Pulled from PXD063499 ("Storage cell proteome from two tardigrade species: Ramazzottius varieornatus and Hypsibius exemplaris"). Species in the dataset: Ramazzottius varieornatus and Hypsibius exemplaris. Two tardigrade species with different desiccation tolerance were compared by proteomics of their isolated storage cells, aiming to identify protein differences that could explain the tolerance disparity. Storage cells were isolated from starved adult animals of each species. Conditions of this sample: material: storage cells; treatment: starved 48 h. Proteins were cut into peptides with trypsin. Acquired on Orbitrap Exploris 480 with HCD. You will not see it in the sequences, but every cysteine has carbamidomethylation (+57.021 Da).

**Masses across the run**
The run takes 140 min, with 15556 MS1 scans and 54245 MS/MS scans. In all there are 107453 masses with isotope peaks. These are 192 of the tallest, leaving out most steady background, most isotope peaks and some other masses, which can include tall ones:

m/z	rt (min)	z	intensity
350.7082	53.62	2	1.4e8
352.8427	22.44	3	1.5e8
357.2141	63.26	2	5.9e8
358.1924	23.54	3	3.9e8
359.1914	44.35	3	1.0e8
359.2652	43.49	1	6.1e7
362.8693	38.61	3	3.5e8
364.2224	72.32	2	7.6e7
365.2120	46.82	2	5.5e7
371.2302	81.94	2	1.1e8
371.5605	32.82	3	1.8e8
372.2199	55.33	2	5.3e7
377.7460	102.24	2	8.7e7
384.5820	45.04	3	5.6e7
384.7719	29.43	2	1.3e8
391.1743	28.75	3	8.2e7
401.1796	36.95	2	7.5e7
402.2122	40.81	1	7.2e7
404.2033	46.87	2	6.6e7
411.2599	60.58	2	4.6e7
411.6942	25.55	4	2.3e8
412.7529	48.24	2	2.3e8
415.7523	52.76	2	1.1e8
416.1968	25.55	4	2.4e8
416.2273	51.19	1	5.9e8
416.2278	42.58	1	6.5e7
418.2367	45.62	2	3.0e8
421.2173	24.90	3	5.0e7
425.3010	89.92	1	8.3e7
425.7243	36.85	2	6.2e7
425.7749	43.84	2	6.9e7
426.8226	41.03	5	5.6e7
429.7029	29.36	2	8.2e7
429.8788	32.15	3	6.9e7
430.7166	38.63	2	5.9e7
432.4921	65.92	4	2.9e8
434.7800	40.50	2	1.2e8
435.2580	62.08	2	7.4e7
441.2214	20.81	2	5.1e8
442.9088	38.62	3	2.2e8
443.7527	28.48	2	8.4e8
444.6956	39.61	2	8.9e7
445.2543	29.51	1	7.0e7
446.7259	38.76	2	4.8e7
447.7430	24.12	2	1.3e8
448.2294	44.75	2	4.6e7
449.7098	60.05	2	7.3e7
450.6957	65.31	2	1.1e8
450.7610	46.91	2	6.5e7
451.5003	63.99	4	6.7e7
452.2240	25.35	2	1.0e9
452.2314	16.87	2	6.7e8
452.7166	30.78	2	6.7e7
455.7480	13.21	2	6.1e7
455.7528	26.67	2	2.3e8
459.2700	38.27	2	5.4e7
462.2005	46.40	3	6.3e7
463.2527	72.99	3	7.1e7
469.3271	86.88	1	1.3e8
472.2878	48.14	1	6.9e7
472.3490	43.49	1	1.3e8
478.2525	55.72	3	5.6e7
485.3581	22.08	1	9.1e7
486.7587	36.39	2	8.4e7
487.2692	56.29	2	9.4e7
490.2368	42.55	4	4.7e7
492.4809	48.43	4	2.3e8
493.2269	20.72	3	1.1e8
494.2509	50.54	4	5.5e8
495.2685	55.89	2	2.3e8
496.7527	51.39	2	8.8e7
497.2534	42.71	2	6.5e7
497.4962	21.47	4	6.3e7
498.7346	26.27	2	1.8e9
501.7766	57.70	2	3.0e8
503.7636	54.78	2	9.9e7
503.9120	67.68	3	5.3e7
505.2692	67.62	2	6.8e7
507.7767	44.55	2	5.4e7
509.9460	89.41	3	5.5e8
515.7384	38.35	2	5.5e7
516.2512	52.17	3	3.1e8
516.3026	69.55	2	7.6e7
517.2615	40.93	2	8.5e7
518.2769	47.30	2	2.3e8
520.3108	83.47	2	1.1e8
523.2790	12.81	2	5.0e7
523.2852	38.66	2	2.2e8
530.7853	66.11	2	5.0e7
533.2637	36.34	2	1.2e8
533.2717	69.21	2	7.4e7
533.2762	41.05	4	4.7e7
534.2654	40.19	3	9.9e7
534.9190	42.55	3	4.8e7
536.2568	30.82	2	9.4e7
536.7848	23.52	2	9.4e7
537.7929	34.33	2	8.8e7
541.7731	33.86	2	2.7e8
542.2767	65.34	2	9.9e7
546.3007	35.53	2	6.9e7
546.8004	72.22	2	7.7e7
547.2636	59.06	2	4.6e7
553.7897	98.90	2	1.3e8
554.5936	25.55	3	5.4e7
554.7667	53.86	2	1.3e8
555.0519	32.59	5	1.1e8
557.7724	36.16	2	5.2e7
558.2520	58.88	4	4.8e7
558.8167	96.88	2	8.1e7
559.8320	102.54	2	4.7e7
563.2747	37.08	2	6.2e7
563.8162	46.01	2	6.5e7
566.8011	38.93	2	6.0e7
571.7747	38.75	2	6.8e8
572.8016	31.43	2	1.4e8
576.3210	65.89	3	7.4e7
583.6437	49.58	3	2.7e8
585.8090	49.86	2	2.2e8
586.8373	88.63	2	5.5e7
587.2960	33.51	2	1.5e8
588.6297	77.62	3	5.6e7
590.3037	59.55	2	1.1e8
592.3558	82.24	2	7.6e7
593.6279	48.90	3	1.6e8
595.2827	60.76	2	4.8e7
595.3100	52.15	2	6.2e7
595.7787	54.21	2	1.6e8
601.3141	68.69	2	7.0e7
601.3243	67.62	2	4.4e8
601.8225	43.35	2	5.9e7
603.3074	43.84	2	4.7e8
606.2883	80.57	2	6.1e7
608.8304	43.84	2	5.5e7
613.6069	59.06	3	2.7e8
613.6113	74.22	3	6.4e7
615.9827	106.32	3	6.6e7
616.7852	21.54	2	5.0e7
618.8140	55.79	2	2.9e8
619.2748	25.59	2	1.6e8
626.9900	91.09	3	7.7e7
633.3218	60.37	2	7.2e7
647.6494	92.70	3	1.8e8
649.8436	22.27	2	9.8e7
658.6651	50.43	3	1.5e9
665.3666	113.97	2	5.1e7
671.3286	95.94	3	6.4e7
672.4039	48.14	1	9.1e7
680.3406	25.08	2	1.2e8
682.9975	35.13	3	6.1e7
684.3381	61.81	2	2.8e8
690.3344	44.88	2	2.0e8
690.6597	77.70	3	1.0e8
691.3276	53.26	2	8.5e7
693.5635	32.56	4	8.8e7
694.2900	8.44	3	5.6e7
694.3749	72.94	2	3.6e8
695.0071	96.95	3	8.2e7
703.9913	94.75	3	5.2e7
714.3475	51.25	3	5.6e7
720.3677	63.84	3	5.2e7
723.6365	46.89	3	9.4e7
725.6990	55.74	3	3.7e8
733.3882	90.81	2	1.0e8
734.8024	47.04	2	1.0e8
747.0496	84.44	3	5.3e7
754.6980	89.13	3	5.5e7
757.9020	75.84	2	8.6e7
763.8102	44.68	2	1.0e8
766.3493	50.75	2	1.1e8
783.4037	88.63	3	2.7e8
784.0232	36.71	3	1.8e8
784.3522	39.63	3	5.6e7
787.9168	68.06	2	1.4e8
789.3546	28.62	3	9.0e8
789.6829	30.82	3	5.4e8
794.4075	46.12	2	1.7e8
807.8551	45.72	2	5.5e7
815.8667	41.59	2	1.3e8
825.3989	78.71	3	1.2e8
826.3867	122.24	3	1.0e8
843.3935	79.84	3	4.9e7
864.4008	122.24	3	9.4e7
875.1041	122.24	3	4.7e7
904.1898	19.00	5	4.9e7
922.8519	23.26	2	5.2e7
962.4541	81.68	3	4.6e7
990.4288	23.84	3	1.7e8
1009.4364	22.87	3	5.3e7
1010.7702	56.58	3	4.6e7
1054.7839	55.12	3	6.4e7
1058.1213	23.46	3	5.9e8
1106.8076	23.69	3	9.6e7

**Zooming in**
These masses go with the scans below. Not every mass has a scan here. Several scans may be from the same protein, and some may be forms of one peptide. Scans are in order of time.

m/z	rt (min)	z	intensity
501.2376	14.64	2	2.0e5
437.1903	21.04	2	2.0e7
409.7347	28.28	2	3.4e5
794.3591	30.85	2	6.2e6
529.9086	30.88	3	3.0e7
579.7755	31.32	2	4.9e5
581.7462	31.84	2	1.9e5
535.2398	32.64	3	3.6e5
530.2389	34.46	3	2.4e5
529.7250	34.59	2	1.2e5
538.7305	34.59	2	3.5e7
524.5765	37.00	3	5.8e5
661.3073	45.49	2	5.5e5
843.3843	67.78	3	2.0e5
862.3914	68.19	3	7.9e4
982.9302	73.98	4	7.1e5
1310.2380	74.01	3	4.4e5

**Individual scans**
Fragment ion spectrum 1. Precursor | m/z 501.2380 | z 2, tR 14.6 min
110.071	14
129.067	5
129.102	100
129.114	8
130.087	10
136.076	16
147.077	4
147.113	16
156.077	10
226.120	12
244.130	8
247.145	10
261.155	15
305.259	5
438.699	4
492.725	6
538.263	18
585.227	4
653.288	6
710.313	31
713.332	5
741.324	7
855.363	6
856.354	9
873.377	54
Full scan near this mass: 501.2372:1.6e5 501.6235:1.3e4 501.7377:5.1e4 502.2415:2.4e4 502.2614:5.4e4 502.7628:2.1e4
Assignments:
129.102 y1-H2O
130.087 y1-NH3
136.076 Imm-Y
147.113 y1
244.130 y2-NH3
261.155 y2
492.725 prec-NH3^2
538.263 y5
653.288 y6
710.313 y7
741.324 b7
855.363 b8
856.354 y8-NH3
873.377 y8
Likeliest peptide: KYGDGGYNK
How sure: near certain, 99%
Alternative assignments: nothing close
From: Uncharacterized protein (RvY_17139-4, A0A1D1W1J5)

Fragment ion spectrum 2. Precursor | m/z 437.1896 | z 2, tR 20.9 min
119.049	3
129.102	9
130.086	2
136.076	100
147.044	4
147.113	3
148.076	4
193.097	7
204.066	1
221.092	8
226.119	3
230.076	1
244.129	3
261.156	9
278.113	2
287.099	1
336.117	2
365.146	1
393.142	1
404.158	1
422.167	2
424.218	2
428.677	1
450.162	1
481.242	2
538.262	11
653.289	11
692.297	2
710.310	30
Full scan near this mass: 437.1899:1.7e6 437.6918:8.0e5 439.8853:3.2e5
Against scan 1, the neutral mass is about 128.10 Da lighter. Shared peaks include scan 1's y1, y2, y5, y6 and y7.
Assignments:
129.102 y1-H2O
130.086 y1-NH3
136.076 Imm-Y
147.113 y1
193.097 a2
221.092 b2
230.076 internal-GDG
244.129 y2-NH3
261.156 y2
278.113 internal-YN
287.099 internal-GDGG
336.117 b3
365.146 a4
393.142 b4
422.167 a5
424.218 y3
428.677 prec-NH3^2
450.162 b5
481.242 y4
538.262 y5
653.289 y6
692.297 y7-H2O
710.310 y7
Likeliest peptide: YGDGGYNK
How sure: near certain, 99%
Alternative assignments: nothing close
From: Uncharacterized protein (RvY_17139-4, A0A1D1W1J5)

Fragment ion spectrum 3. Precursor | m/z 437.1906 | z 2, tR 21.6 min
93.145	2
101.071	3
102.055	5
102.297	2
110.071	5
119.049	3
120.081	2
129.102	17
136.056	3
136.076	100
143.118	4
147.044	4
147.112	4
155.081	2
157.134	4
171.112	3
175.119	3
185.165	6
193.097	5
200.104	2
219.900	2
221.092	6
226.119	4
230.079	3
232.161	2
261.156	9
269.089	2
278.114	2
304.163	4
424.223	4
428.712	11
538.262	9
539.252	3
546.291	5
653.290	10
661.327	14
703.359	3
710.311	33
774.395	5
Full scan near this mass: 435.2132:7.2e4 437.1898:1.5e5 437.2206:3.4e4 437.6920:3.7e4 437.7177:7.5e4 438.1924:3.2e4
The same precursor as scan 2. Recurring here: scan 2's b2, y1, y2, y3, y5, y6 and y7.
Assignments:
129.102 y1-H2O
136.076 Imm-Y
147.112 y1
193.097 a2
221.092 b2
230.079 internal-GDG
261.156 y2
278.114 internal-YN
424.223 y3
538.262 y5
653.290 y6
710.311 y7
Likeliest peptide: YGDGGYNK
How sure: near certain, 98%
Alternative assignments: nothing close
From: Uncharacterized protein (RvY_17139-4, A0A1D1W1J5)

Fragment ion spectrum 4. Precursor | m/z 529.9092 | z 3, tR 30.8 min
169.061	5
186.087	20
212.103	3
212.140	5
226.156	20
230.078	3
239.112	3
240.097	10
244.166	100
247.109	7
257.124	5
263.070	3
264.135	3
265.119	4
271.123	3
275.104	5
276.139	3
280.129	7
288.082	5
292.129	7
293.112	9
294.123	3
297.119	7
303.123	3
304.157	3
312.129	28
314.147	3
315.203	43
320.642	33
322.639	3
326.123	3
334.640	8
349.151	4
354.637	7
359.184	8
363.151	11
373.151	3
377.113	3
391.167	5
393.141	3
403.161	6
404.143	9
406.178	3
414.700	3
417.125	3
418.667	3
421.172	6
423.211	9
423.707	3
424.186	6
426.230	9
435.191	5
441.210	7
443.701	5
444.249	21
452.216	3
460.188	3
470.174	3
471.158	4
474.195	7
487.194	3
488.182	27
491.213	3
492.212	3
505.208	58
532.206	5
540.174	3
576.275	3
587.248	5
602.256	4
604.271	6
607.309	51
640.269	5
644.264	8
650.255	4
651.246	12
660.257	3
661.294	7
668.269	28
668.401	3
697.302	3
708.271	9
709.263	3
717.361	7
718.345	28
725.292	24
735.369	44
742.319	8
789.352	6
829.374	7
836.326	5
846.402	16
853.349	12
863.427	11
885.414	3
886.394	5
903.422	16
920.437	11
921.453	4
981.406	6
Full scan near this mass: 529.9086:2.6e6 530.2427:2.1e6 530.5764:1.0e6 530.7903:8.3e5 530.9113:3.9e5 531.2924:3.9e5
Assignments:
186.087 internal-GQ
212.140 b2-CH4SO
226.156 y2-H2O
230.078 internal-DN
244.166 y2
257.124 internal-QQ
263.070 internal-M(ox)D
264.135 internal-QY-CO
265.119 internal-YE-CO
275.104 internal-YE-H2O
276.139 b2
292.129 internal-QY
293.112 internal-YE
304.157 y5^2
314.147 internal-GQQ
315.203 y3
326.123 b5-NH3^2
334.640 b5^2
349.151 internal-YGQ
354.637 b6-NH3^2
359.184 y6-H2O^2
363.151 b6^2
373.151 b3-H2O
377.113 internal-M(ox)DN
391.167 b3
393.141 internal-DNY
403.161 internal-QYE-H2O
418.667 b7-NH3^2
421.172 internal-QYE
423.211 y7-H2O^2
423.707 y7-NH3^2
426.230 y4-H2O
441.210 b4-CH4SO
444.249 y4
452.216 y8-NH3^2
487.194 b4-H2O
488.182 b4-NH3
491.213 b8^2
492.212 internal-QYEA
505.208 b4
540.174 internal-M(ox)DNY
604.271 b5-CH4SO
607.309 y5
650.255 b5-H2O
651.246 b5-NH3
661.294 b6-CH4SO
668.269 b5
697.302 a6
708.271 b6-NH3
717.361 y6-H2O
718.345 y6-NH3
725.292 b6
735.369 y6
789.352 b7-CH4SO
836.326 b7-NH3
846.402 y7-NH3
853.349 b7
863.427 y7
903.422 y8-NH3
920.437 y8
981.406 b8
Likeliest peptide: KM(ox)DNYGQQYEAPK
How sure: near certain, 99%
Alternative assignments: nothing close
From: Uncharacterized protein (RvY_17139-4, A0A1D1W1J5)

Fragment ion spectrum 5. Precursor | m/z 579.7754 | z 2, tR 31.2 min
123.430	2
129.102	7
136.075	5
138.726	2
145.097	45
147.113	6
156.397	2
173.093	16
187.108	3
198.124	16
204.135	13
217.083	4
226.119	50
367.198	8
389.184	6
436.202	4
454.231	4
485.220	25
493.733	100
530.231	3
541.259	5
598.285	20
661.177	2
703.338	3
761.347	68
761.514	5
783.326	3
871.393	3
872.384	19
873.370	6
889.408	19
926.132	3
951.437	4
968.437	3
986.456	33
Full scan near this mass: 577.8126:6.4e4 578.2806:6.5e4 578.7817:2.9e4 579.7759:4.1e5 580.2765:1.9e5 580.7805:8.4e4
Assignments:
129.102 y1-H2O
136.075 Imm-Y
145.097 a2
147.113 y1
173.093 b2
187.108 y2-NH3
198.124 internal-PQ-CO
204.135 y2
226.119 internal-PQ
367.198 y3
389.184 internal-PQY
436.202 y8-H2O^2
454.231 y4
485.220 y9-NH3^2
493.733 y9^2
541.259 y5
598.285 y6
761.347 y7
871.393 y8-H2O
872.384 y8-NH3
889.408 y8
986.456 y9
Likeliest peptide: TAPQYGSSYGK
How sure: near certain, 99%
Alternative assignments: nothing close
From: Uncharacterized protein (RvY_17139-4, A0A1D1W1J5)

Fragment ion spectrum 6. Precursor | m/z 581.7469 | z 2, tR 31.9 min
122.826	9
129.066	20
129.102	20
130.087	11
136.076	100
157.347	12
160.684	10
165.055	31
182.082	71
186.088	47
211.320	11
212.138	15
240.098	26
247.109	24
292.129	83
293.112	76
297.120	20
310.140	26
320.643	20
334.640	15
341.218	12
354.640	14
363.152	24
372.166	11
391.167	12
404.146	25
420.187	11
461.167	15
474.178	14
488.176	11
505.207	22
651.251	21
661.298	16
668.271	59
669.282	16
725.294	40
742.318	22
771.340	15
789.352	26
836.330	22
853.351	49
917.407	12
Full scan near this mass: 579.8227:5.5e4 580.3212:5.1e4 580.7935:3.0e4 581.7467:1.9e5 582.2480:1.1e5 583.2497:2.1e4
Relative to scan 4, this peptide measures about 425.23 Da lighter. The peaks in common include scan 4's b3, b4, b5, b5^2, b6, b6^2 and b7. Moved by the same mass: scan 4's y5 to 182.082 (y1 here), y6 to 310.140 (y2 here).
Assignments:
136.076 Imm-Y
182.082 y1
186.088 internal-GQ
212.138 b2-CH4SO
292.129 y2-H2O
293.112 y2-NH3
310.140 y2
334.640 b5^2
354.640 b6-NH3^2
363.152 b6^2
391.167 b3
420.187 y3-H2O
488.176 b4-NH3
505.207 b4
651.251 b5-NH3
661.298 b6-CH4SO
668.271 b5
725.294 b6
789.352 b7-CH4SO
836.330 b7-NH3
853.351 b7
917.407 b8-CH4SO
Likeliest peptide: KM(ox)DNYGQQY
How sure: near certain, 99%
Alternative assignments: nothing close
From: Uncharacterized protein (RvY_17139-4, A0A1D1W1J5)

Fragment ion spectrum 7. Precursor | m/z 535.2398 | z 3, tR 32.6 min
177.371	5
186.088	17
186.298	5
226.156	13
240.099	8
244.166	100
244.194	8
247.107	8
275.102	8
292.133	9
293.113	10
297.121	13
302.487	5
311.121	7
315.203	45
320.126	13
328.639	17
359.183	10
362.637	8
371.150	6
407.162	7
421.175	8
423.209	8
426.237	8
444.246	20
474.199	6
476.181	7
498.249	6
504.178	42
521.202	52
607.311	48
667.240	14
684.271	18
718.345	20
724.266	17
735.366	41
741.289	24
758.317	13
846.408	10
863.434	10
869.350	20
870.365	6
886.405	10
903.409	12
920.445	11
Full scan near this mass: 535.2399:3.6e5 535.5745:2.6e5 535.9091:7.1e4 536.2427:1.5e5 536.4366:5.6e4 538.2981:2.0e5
Against scan 4, this peptide measures about 15.99 Da heavier. Recurring here: that scan's y2, y3, y4, y5, y6, y7 and y8. Shifted by that mass: scan 4's b2 to 292.133, b3 to 407.162, b4 to 521.202, b5 to 684.271, b6 to 741.289.
Assignments:
186.088 internal-GQ
226.156 y2-H2O
244.166 y2
275.102 b2-NH3
292.133 b2
293.113 internal-YE
315.203 y3
359.183 y6-H2O^2
362.637 b6-NH3^2
371.150 b6^2
407.162 b3
421.175 internal-QYE
423.209 y7-H2O^2
426.237 y4-H2O
444.246 y4
504.178 b4-NH3
521.202 b4
607.311 y5
667.240 b5-NH3
684.271 b5
718.345 y6-NH3
724.266 b6-NH3
735.366 y6
741.289 b6
846.408 y7-NH3
863.434 y7
869.350 b7
903.409 y8-NH3
920.445 y8
Likeliest peptide: KM(diox)DNYGQQYEAPK
How sure: very likely, 90%
Alternative assignments: nothing close
From: Uncharacterized protein (RvY_17139-4, A0A1D1W1J5)

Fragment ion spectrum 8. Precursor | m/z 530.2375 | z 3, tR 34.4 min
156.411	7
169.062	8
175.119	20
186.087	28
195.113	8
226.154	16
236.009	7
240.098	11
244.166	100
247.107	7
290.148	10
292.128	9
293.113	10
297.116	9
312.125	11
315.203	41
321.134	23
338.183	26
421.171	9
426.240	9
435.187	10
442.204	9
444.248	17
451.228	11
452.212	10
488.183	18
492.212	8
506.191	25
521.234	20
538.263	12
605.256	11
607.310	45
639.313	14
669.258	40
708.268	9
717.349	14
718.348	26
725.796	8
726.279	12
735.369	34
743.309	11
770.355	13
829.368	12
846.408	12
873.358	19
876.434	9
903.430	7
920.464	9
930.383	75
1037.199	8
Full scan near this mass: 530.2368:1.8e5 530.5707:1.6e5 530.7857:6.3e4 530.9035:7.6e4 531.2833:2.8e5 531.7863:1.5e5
Relative to scan 4, this peptide measures about 0.98 Da heavier. Shared peaks include scan 4's y2, y3, y4, y5 and y6. Shifted by that mass: scan 4's b4 to 506.191, b5 to 669.258, b6 to 726.279.
Assignments:
186.087 internal-GQ
226.154 y2-H2O
244.166 y2
292.128 internal-QY
293.113 internal-YE
315.203 y3
421.171 internal-QYE
426.240 y4-H2O
444.248 y4
452.212 y8-NH3^2
488.183 b4-H2O
492.212 internal-QYEA
506.191 b4
605.256 b5-CH4SO
607.310 y5
669.258 b5
708.268 b6-H2O
717.349 y6-H2O
718.348 y6-NH3
726.279 b6
735.369 y6
846.408 y7-NH3
903.430 y8-NH3
Likeliest peptide: KM(ox)DN(deam)YGQQYEAPK
How sure: very likely, 95%
Alternative assignments: nothing close
From: Uncharacterized protein (RvY_17139-4, A0A1D1W1J5)

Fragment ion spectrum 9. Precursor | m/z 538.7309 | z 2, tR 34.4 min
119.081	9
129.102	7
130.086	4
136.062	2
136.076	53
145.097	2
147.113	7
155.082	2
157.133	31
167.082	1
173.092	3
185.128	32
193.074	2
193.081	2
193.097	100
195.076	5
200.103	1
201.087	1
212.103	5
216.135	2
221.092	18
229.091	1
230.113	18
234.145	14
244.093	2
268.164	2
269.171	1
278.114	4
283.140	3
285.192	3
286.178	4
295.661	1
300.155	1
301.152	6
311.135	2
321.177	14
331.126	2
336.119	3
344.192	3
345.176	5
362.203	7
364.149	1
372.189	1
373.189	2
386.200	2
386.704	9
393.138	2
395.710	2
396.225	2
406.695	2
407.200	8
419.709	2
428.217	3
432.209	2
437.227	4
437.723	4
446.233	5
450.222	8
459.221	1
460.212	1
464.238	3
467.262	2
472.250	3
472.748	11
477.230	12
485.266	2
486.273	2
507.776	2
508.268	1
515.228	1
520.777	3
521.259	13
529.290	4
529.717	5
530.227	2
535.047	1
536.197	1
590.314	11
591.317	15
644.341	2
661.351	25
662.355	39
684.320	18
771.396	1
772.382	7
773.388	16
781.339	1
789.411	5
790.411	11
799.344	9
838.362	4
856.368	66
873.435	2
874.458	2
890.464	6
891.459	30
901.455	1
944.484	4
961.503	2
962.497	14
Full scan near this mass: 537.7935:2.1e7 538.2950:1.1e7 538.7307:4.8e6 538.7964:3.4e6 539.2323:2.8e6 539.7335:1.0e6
Assignments:
129.102 y1-H2O
130.086 y1-NH3
136.076 Imm-Y
147.113 y1
173.092 internal-AE-CO
193.097 a2
201.087 internal-AE
216.135 y2-H2O
221.092 b2
234.145 y2
278.114 b3
321.177 y3
336.119 internal-YGD
364.149 internal-YAE
393.138 b4
432.209 y4-H2O
450.222 y4
521.259 y5
684.320 y6
781.339 y7-H2O
799.344 y7
838.362 y8-H2O
856.368 y8
Likeliest peptide: GYGDYAESSK
How sure: near certain, 99%
Alternative assignments: nothing close
From: Uncharacterized protein (RvY_17139-4, A0A1D1W1J5)
Probable second peptide in the scan: LATQALDQSK [z=2] - b2 185.128, b3 286.178, y3 362.203, y4 477.230, y5 590.314, y6 661.351, y7 789.411, y8 890.464

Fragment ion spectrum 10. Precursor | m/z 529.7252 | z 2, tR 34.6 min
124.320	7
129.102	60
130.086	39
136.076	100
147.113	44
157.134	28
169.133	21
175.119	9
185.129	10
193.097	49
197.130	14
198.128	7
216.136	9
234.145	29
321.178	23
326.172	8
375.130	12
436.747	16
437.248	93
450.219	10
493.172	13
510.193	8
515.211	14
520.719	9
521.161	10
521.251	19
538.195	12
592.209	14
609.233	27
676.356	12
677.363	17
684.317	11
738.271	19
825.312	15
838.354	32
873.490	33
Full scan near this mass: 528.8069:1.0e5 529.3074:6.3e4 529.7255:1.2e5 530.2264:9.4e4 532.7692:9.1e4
Compared with scan 9, this peptide measures about 18.01 Da lighter. Recurring here: that scan's y1, y2, y3, y4, y5 and y6. Shifted by that mass: scan 9's b4 to 375.130, y8 to 838.354.
Assignments:
129.102 y1-H2O
130.086 y1-NH3
136.076 Imm-Y
147.113 y1
193.097 a2
216.136 y2-H2O
234.145 y2
321.178 y3
375.130 b4
450.219 y4
520.719 prec-H2O^2
521.251 y5
538.195 b5
609.233 b6
684.317 y6
738.271 b7
825.312 b8
838.354 y8
Likeliest peptide: GYGD(-h2o)YAESSK
How sure: very likely, 85%
Alternative assignments: nothing close
From: Uncharacterized protein (RvY_17139-4, A0A1D1W1J5)

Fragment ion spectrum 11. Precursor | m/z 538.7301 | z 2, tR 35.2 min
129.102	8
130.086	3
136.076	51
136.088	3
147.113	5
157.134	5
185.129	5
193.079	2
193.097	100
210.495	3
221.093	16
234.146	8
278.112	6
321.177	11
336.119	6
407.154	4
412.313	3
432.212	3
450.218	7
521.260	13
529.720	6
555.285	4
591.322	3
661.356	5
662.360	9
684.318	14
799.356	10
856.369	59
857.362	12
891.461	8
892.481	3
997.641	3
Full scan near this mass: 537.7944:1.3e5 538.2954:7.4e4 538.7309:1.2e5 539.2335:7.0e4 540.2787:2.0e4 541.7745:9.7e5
The same precursor as scan 9. The peaks in common include that scan's y1, y2, y3, y4, y5, y6, y7 and y8.
Assignments:
129.102 y1-H2O
130.086 y1-NH3
136.076 Imm-Y
147.113 y1
193.097 a2
221.093 b2
234.146 y2
278.112 b3
321.177 y3
336.119 internal-YGD
432.212 y4-H2O
450.218 y4
521.260 y5
529.720 prec-H2O^2
684.318 y6
799.356 y7
856.369 y8
Likeliest peptide: GYGDYAESSK
How sure: near certain, 99%
Alternative assignments: nothing close
From: Uncharacterized protein (RvY_17139-4, A0A1D1W1J5)

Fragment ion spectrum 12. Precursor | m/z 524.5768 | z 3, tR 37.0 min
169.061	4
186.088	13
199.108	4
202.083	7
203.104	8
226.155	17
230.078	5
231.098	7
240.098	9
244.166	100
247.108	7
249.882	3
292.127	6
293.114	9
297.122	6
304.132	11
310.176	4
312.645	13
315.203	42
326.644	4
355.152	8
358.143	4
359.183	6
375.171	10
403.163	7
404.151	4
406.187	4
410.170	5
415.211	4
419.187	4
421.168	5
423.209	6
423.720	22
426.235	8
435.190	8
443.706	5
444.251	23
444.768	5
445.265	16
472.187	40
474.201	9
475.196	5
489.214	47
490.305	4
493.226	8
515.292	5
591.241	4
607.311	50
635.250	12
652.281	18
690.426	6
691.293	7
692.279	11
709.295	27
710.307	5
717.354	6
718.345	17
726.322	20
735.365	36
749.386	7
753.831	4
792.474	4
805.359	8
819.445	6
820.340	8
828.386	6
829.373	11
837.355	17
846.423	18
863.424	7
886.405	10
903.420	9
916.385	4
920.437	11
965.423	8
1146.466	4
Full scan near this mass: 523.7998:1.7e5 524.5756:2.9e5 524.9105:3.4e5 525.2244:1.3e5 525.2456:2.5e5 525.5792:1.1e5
Relative to scan 4, the neutral mass is about 16.00 Da lighter. The peaks in common include scan 4's y2, y3, y4, y5, y6, y7 and y8. Shifted by that mass, divided by the ion's charge: scan 4's b3 to 375.171, b4 to 489.214, b5 to 652.281, b5^2 to 326.644, b6 to 709.295.
Assignments:
186.088 internal-GQ
202.083 internal-DN-CO
226.155 y2-H2O
230.078 internal-DN
244.166 y2
293.114 internal-YE
315.203 y3
326.644 b5^2
355.152 b6^2
358.143 b3-NH3
359.183 y6-H2O^2
375.171 b3
410.170 b7-H2O^2
419.187 b7^2
423.209 y7-H2O^2
426.235 y4-H2O
444.251 y4
472.187 b4-NH3
474.201 b8-H2O^2
489.214 b4
607.311 y5
635.250 b5-NH3
652.281 b5
691.293 b6-H2O
692.279 b6-NH3
709.295 b6
717.354 y6-H2O
718.345 y6-NH3
735.365 y6
820.340 b7-NH3
837.355 b7
863.424 y7
903.420 y8-NH3
920.437 y8
965.423 b8
Likeliest peptide: KMDNYGQQYEAPK
How sure: near certain, 99%
Alternative assignments: nothing close
From: Uncharacterized protein (RvY_17139-4, A0A1D1W1J5)

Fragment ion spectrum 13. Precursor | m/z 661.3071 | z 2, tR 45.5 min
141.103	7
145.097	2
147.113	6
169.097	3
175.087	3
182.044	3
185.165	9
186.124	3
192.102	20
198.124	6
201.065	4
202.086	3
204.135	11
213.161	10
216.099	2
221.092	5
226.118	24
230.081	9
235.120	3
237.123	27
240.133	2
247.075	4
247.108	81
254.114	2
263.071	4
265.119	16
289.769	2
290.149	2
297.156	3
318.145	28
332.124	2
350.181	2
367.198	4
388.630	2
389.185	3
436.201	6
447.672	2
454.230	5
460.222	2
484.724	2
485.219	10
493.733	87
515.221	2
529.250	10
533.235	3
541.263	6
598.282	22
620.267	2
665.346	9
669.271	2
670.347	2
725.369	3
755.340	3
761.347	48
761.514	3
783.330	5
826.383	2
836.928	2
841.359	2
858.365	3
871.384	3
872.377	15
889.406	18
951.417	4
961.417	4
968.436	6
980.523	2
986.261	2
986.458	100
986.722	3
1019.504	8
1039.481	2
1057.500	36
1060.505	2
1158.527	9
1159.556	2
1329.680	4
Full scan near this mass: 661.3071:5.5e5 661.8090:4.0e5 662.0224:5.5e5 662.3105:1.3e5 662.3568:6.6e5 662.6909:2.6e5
Against scan 5, this peptide measures about 163.06 Da heavier. Recurring here: that scan's y3, y4, y5, y6, y7, y8, y9 and y9^2.
Assignments:
141.103 internal-AP-CO
147.113 y1
169.097 internal-AP
186.124 y2-H2O
198.124 internal-PQ-CO
204.135 y2
221.092 internal-YG
226.118 internal-PQ
237.123 a2
247.108 b2-H2O
265.119 b2
297.156 internal-APQ
318.145 b3-H2O
367.198 y3
389.185 internal-PQY
436.201 y8-H2O^2
454.230 y4
460.222 internal-APQY
484.724 y9-H2O^2
485.219 y9-NH3^2
493.733 y9^2
529.250 y10^2
533.235 internal-PQYGS
541.263 y5
598.282 y6
620.267 internal-PQYGSS
761.347 y7
872.377 y8-NH3
889.406 y8
986.458 y9
1039.481 y10-H2O
1057.500 y10
Likeliest peptide: YTAPQYGSSYGK
How sure: near certain, 99%
Alternative assignments: nothing close
From: Uncharacterized protein (RvY_17139-4, A0A1D1W1J5)

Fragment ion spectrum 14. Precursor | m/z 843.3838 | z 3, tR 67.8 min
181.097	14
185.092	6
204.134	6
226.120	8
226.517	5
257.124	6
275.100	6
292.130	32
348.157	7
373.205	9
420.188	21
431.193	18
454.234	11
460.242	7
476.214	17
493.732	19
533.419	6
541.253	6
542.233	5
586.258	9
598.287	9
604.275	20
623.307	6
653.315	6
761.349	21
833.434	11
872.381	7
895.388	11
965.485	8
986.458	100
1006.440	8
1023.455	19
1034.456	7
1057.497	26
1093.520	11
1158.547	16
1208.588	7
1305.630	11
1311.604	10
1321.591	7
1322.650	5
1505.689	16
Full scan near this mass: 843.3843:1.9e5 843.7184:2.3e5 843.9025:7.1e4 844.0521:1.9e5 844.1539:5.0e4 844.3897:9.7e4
Compared with scan 13, this peptide measures about 1206.53 Da heavier. Shared peaks include scan 13's y2, y4, y5, y6, y7, y9, y9^2 and y10.
Assignments:
185.092 internal-PS
204.134 y2
226.120 internal-QP
257.124 internal-QQ
275.100 b2-NH3
292.130 b2
348.157 internal-PSY
420.188 b3
454.234 y4
476.214 internal-QPSY
493.732 y9^2
541.253 y5
586.258 b5-H2O
598.287 y6
604.275 b5
761.349 y7
872.381 y8-NH3
895.388 b7
986.458 y9
1006.440 y18^2
1023.455 b8
1057.497 y10
1158.547 y11
1321.591 y12
1505.689 y14
Likeliest peptide: YQQPSYQQPSYTAPQYGSSYGK
How sure: near certain, 99%
Alternative assignments: nothing close
From: Uncharacterized protein (RvY_17139-4, A0A1D1W1J5)

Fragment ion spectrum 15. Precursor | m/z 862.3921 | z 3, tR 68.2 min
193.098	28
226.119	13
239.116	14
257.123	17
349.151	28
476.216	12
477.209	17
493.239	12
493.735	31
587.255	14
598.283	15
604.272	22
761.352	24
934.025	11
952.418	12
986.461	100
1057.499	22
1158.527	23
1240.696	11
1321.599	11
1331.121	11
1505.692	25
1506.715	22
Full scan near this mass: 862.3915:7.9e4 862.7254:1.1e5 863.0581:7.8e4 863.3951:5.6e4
Relative to scan 14, this peptide measures about 57.02 Da heavier. Recurring here: scan 14's y6, y7, y9, y9^2, y10, y11, y12 and y14. Moved by the same mass: that scan's b2 to 349.151 (b3 here), b3 to 477.209 (b4 here), b7 to 952.418 (b8 here).
Assignments:
193.098 a2
226.119 internal-QP
257.123 internal-QQ
349.151 b3
476.216 internal-QPSY
477.209 b4
493.735 y9^2
598.283 y6
604.272 internal-PSYQQ
761.352 y7
952.418 b8
986.461 y9
1057.499 y10
1158.527 y11
1321.599 y12
1505.692 y14
Likeliest peptide: GYQQPSYQQPSYTAPQYGSSYGK
How sure: very likely, 90%
Alternative assignments: nothing close
From: Uncharacterized protein (RvY_17139-4, A0A1D1W1J5)

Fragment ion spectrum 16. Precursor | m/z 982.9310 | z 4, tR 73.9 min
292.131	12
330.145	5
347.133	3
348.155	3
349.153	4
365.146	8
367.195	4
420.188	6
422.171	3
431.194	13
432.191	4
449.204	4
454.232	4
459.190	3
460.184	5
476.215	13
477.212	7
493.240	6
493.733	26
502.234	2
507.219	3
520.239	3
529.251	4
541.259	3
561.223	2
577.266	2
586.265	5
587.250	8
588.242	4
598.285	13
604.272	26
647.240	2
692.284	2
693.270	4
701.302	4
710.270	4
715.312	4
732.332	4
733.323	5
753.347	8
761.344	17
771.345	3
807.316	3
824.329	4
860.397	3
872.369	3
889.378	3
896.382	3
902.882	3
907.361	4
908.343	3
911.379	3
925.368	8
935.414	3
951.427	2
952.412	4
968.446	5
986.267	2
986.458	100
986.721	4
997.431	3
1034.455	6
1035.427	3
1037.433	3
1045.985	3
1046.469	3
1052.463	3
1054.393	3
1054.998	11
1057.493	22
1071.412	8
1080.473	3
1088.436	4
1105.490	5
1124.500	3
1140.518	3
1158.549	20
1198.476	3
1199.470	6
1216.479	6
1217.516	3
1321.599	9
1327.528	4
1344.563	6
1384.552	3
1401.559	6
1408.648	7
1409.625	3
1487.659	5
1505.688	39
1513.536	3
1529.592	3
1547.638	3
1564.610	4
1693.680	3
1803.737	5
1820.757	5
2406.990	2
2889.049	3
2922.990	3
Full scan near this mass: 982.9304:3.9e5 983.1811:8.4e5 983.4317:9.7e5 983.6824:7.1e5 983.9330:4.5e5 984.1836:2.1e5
Compared with scan 15, the neutral mass is about 1343.54 Da heavier. Shared peaks include scan 15's y6, y7, y9, y9^2, y10, y11, y12 and y14. Moved by the same mass: scan 15's b4 to 1820.757 (b16 here).
Assignments:
292.131 internal-YQ
330.145 internal-PSY-H2O
347.133 b3-H2O
348.155 internal-PSY
349.153 internal-QGY
365.146 b3
367.195 y3
420.188 internal-YQQ
422.171 b4
449.204 internal-PSYT
454.232 y4
476.215 internal-QPSY
477.212 internal-YQQG
493.733 y9^2
507.219 internal-NTYQ
520.239 y10-H2O^2
529.251 y10^2
541.259 y5
598.285 y6
604.272 internal-PSYQQ
710.270 b7
753.347 y14^2
761.344 y7
824.329 b8
872.369 y8-NH3
907.361 b9-H2O
908.343 b9-NH3
925.368 b9
968.446 y9-H2O
986.458 y9
997.431 y18-H2O^2
1045.985 y19-H2O^2
1046.469 y19-NH3^2
1054.998 y19^2
1057.493 y10
1071.412 b10-NH3
1088.436 b10
1140.518 y11-H2O
1158.549 y11
1198.476 b11-H2O
1199.470 b11-NH3
1216.479 b11
1321.599 y12
1327.528 b12-NH3
1344.563 b12
1384.552 b13-NH3
1401.559 b13
1408.648 y13
1487.659 y14-H2O
1505.688 y14
1564.610 b14
1803.737 b16-NH3
1820.757 b16
2406.990 b21-NH3
Likeliest peptide: NSYGSNSNTYQQGYQQPSYQQPSYTAPQYGSSYGK
How sure: near certain, 99%
Alternative assignments: nothing close
From: Uncharacterized protein (RvY_17139-4, A0A1D1W1J5)

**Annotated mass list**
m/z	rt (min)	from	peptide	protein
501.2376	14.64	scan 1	KYGDGGYNK	Uncharacterized protein (A0A1D1W1J5)
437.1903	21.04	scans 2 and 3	YGDGGYNK	Uncharacterized protein (A0A1D1W1J5)
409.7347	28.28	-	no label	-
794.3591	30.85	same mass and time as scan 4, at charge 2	KM(ox)DNYGQQYEAPK	Uncharacterized protein (A0A1D1W1J5)
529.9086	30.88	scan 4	KM(ox)DNYGQQYEAPK	Uncharacterized protein (A0A1D1W1J5)
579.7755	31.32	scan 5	TAPQYGSSYGK	Uncharacterized protein (A0A1D1W1J5)
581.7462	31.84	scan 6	KM(ox)DNYGQQY	Uncharacterized protein (A0A1D1W1J5)
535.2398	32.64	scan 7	KM(diox)DNYGQQYEAPK	Uncharacterized protein (A0A1D1W1J5)
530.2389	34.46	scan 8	KM(ox)DN(deam)YGQQYEAPK	Uncharacterized protein (A0A1D1W1J5)
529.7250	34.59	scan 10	GYGD(-h2o)YAESSK	Uncharacterized protein (A0A1D1W1J5)
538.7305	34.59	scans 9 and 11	GYGDYAESSK	Uncharacterized protein (A0A1D1W1J5)
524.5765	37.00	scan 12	KMDNYGQQYEAPK	Uncharacterized protein (A0A1D1W1J5)
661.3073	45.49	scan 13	YTAPQYGSSYGK	Uncharacterized protein (A0A1D1W1J5)
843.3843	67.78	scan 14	YQQPSYQQPSYTAPQYGSSYGK	Uncharacterized protein (A0A1D1W1J5)
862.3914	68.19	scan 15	GYQQPSYQQPSYTAPQYGSSYGK	Uncharacterized protein (A0A1D1W1J5)
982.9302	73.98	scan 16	NSYGSNSNTYQQGYQQPSYQQPSYTAPQYGSSYGK	Uncharacterized protein (A0A1D1W1J5)
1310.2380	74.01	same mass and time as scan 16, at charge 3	NSYGSNSNTYQQGYQQPSYQQPSYTAPQYGSSYGK	Uncharacterized protein (A0A1D1W1J5)

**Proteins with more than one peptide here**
- Scans 1, 2, 3, 4, 5, 6, 7, 8, 9, 10, 11, 12, 13, 14, 15 and 16: 10 peptides of Uncharacterized protein (RvY_17139-4, A0A1D1W1J5). These scans cover residues 123-188 of its 239 residues.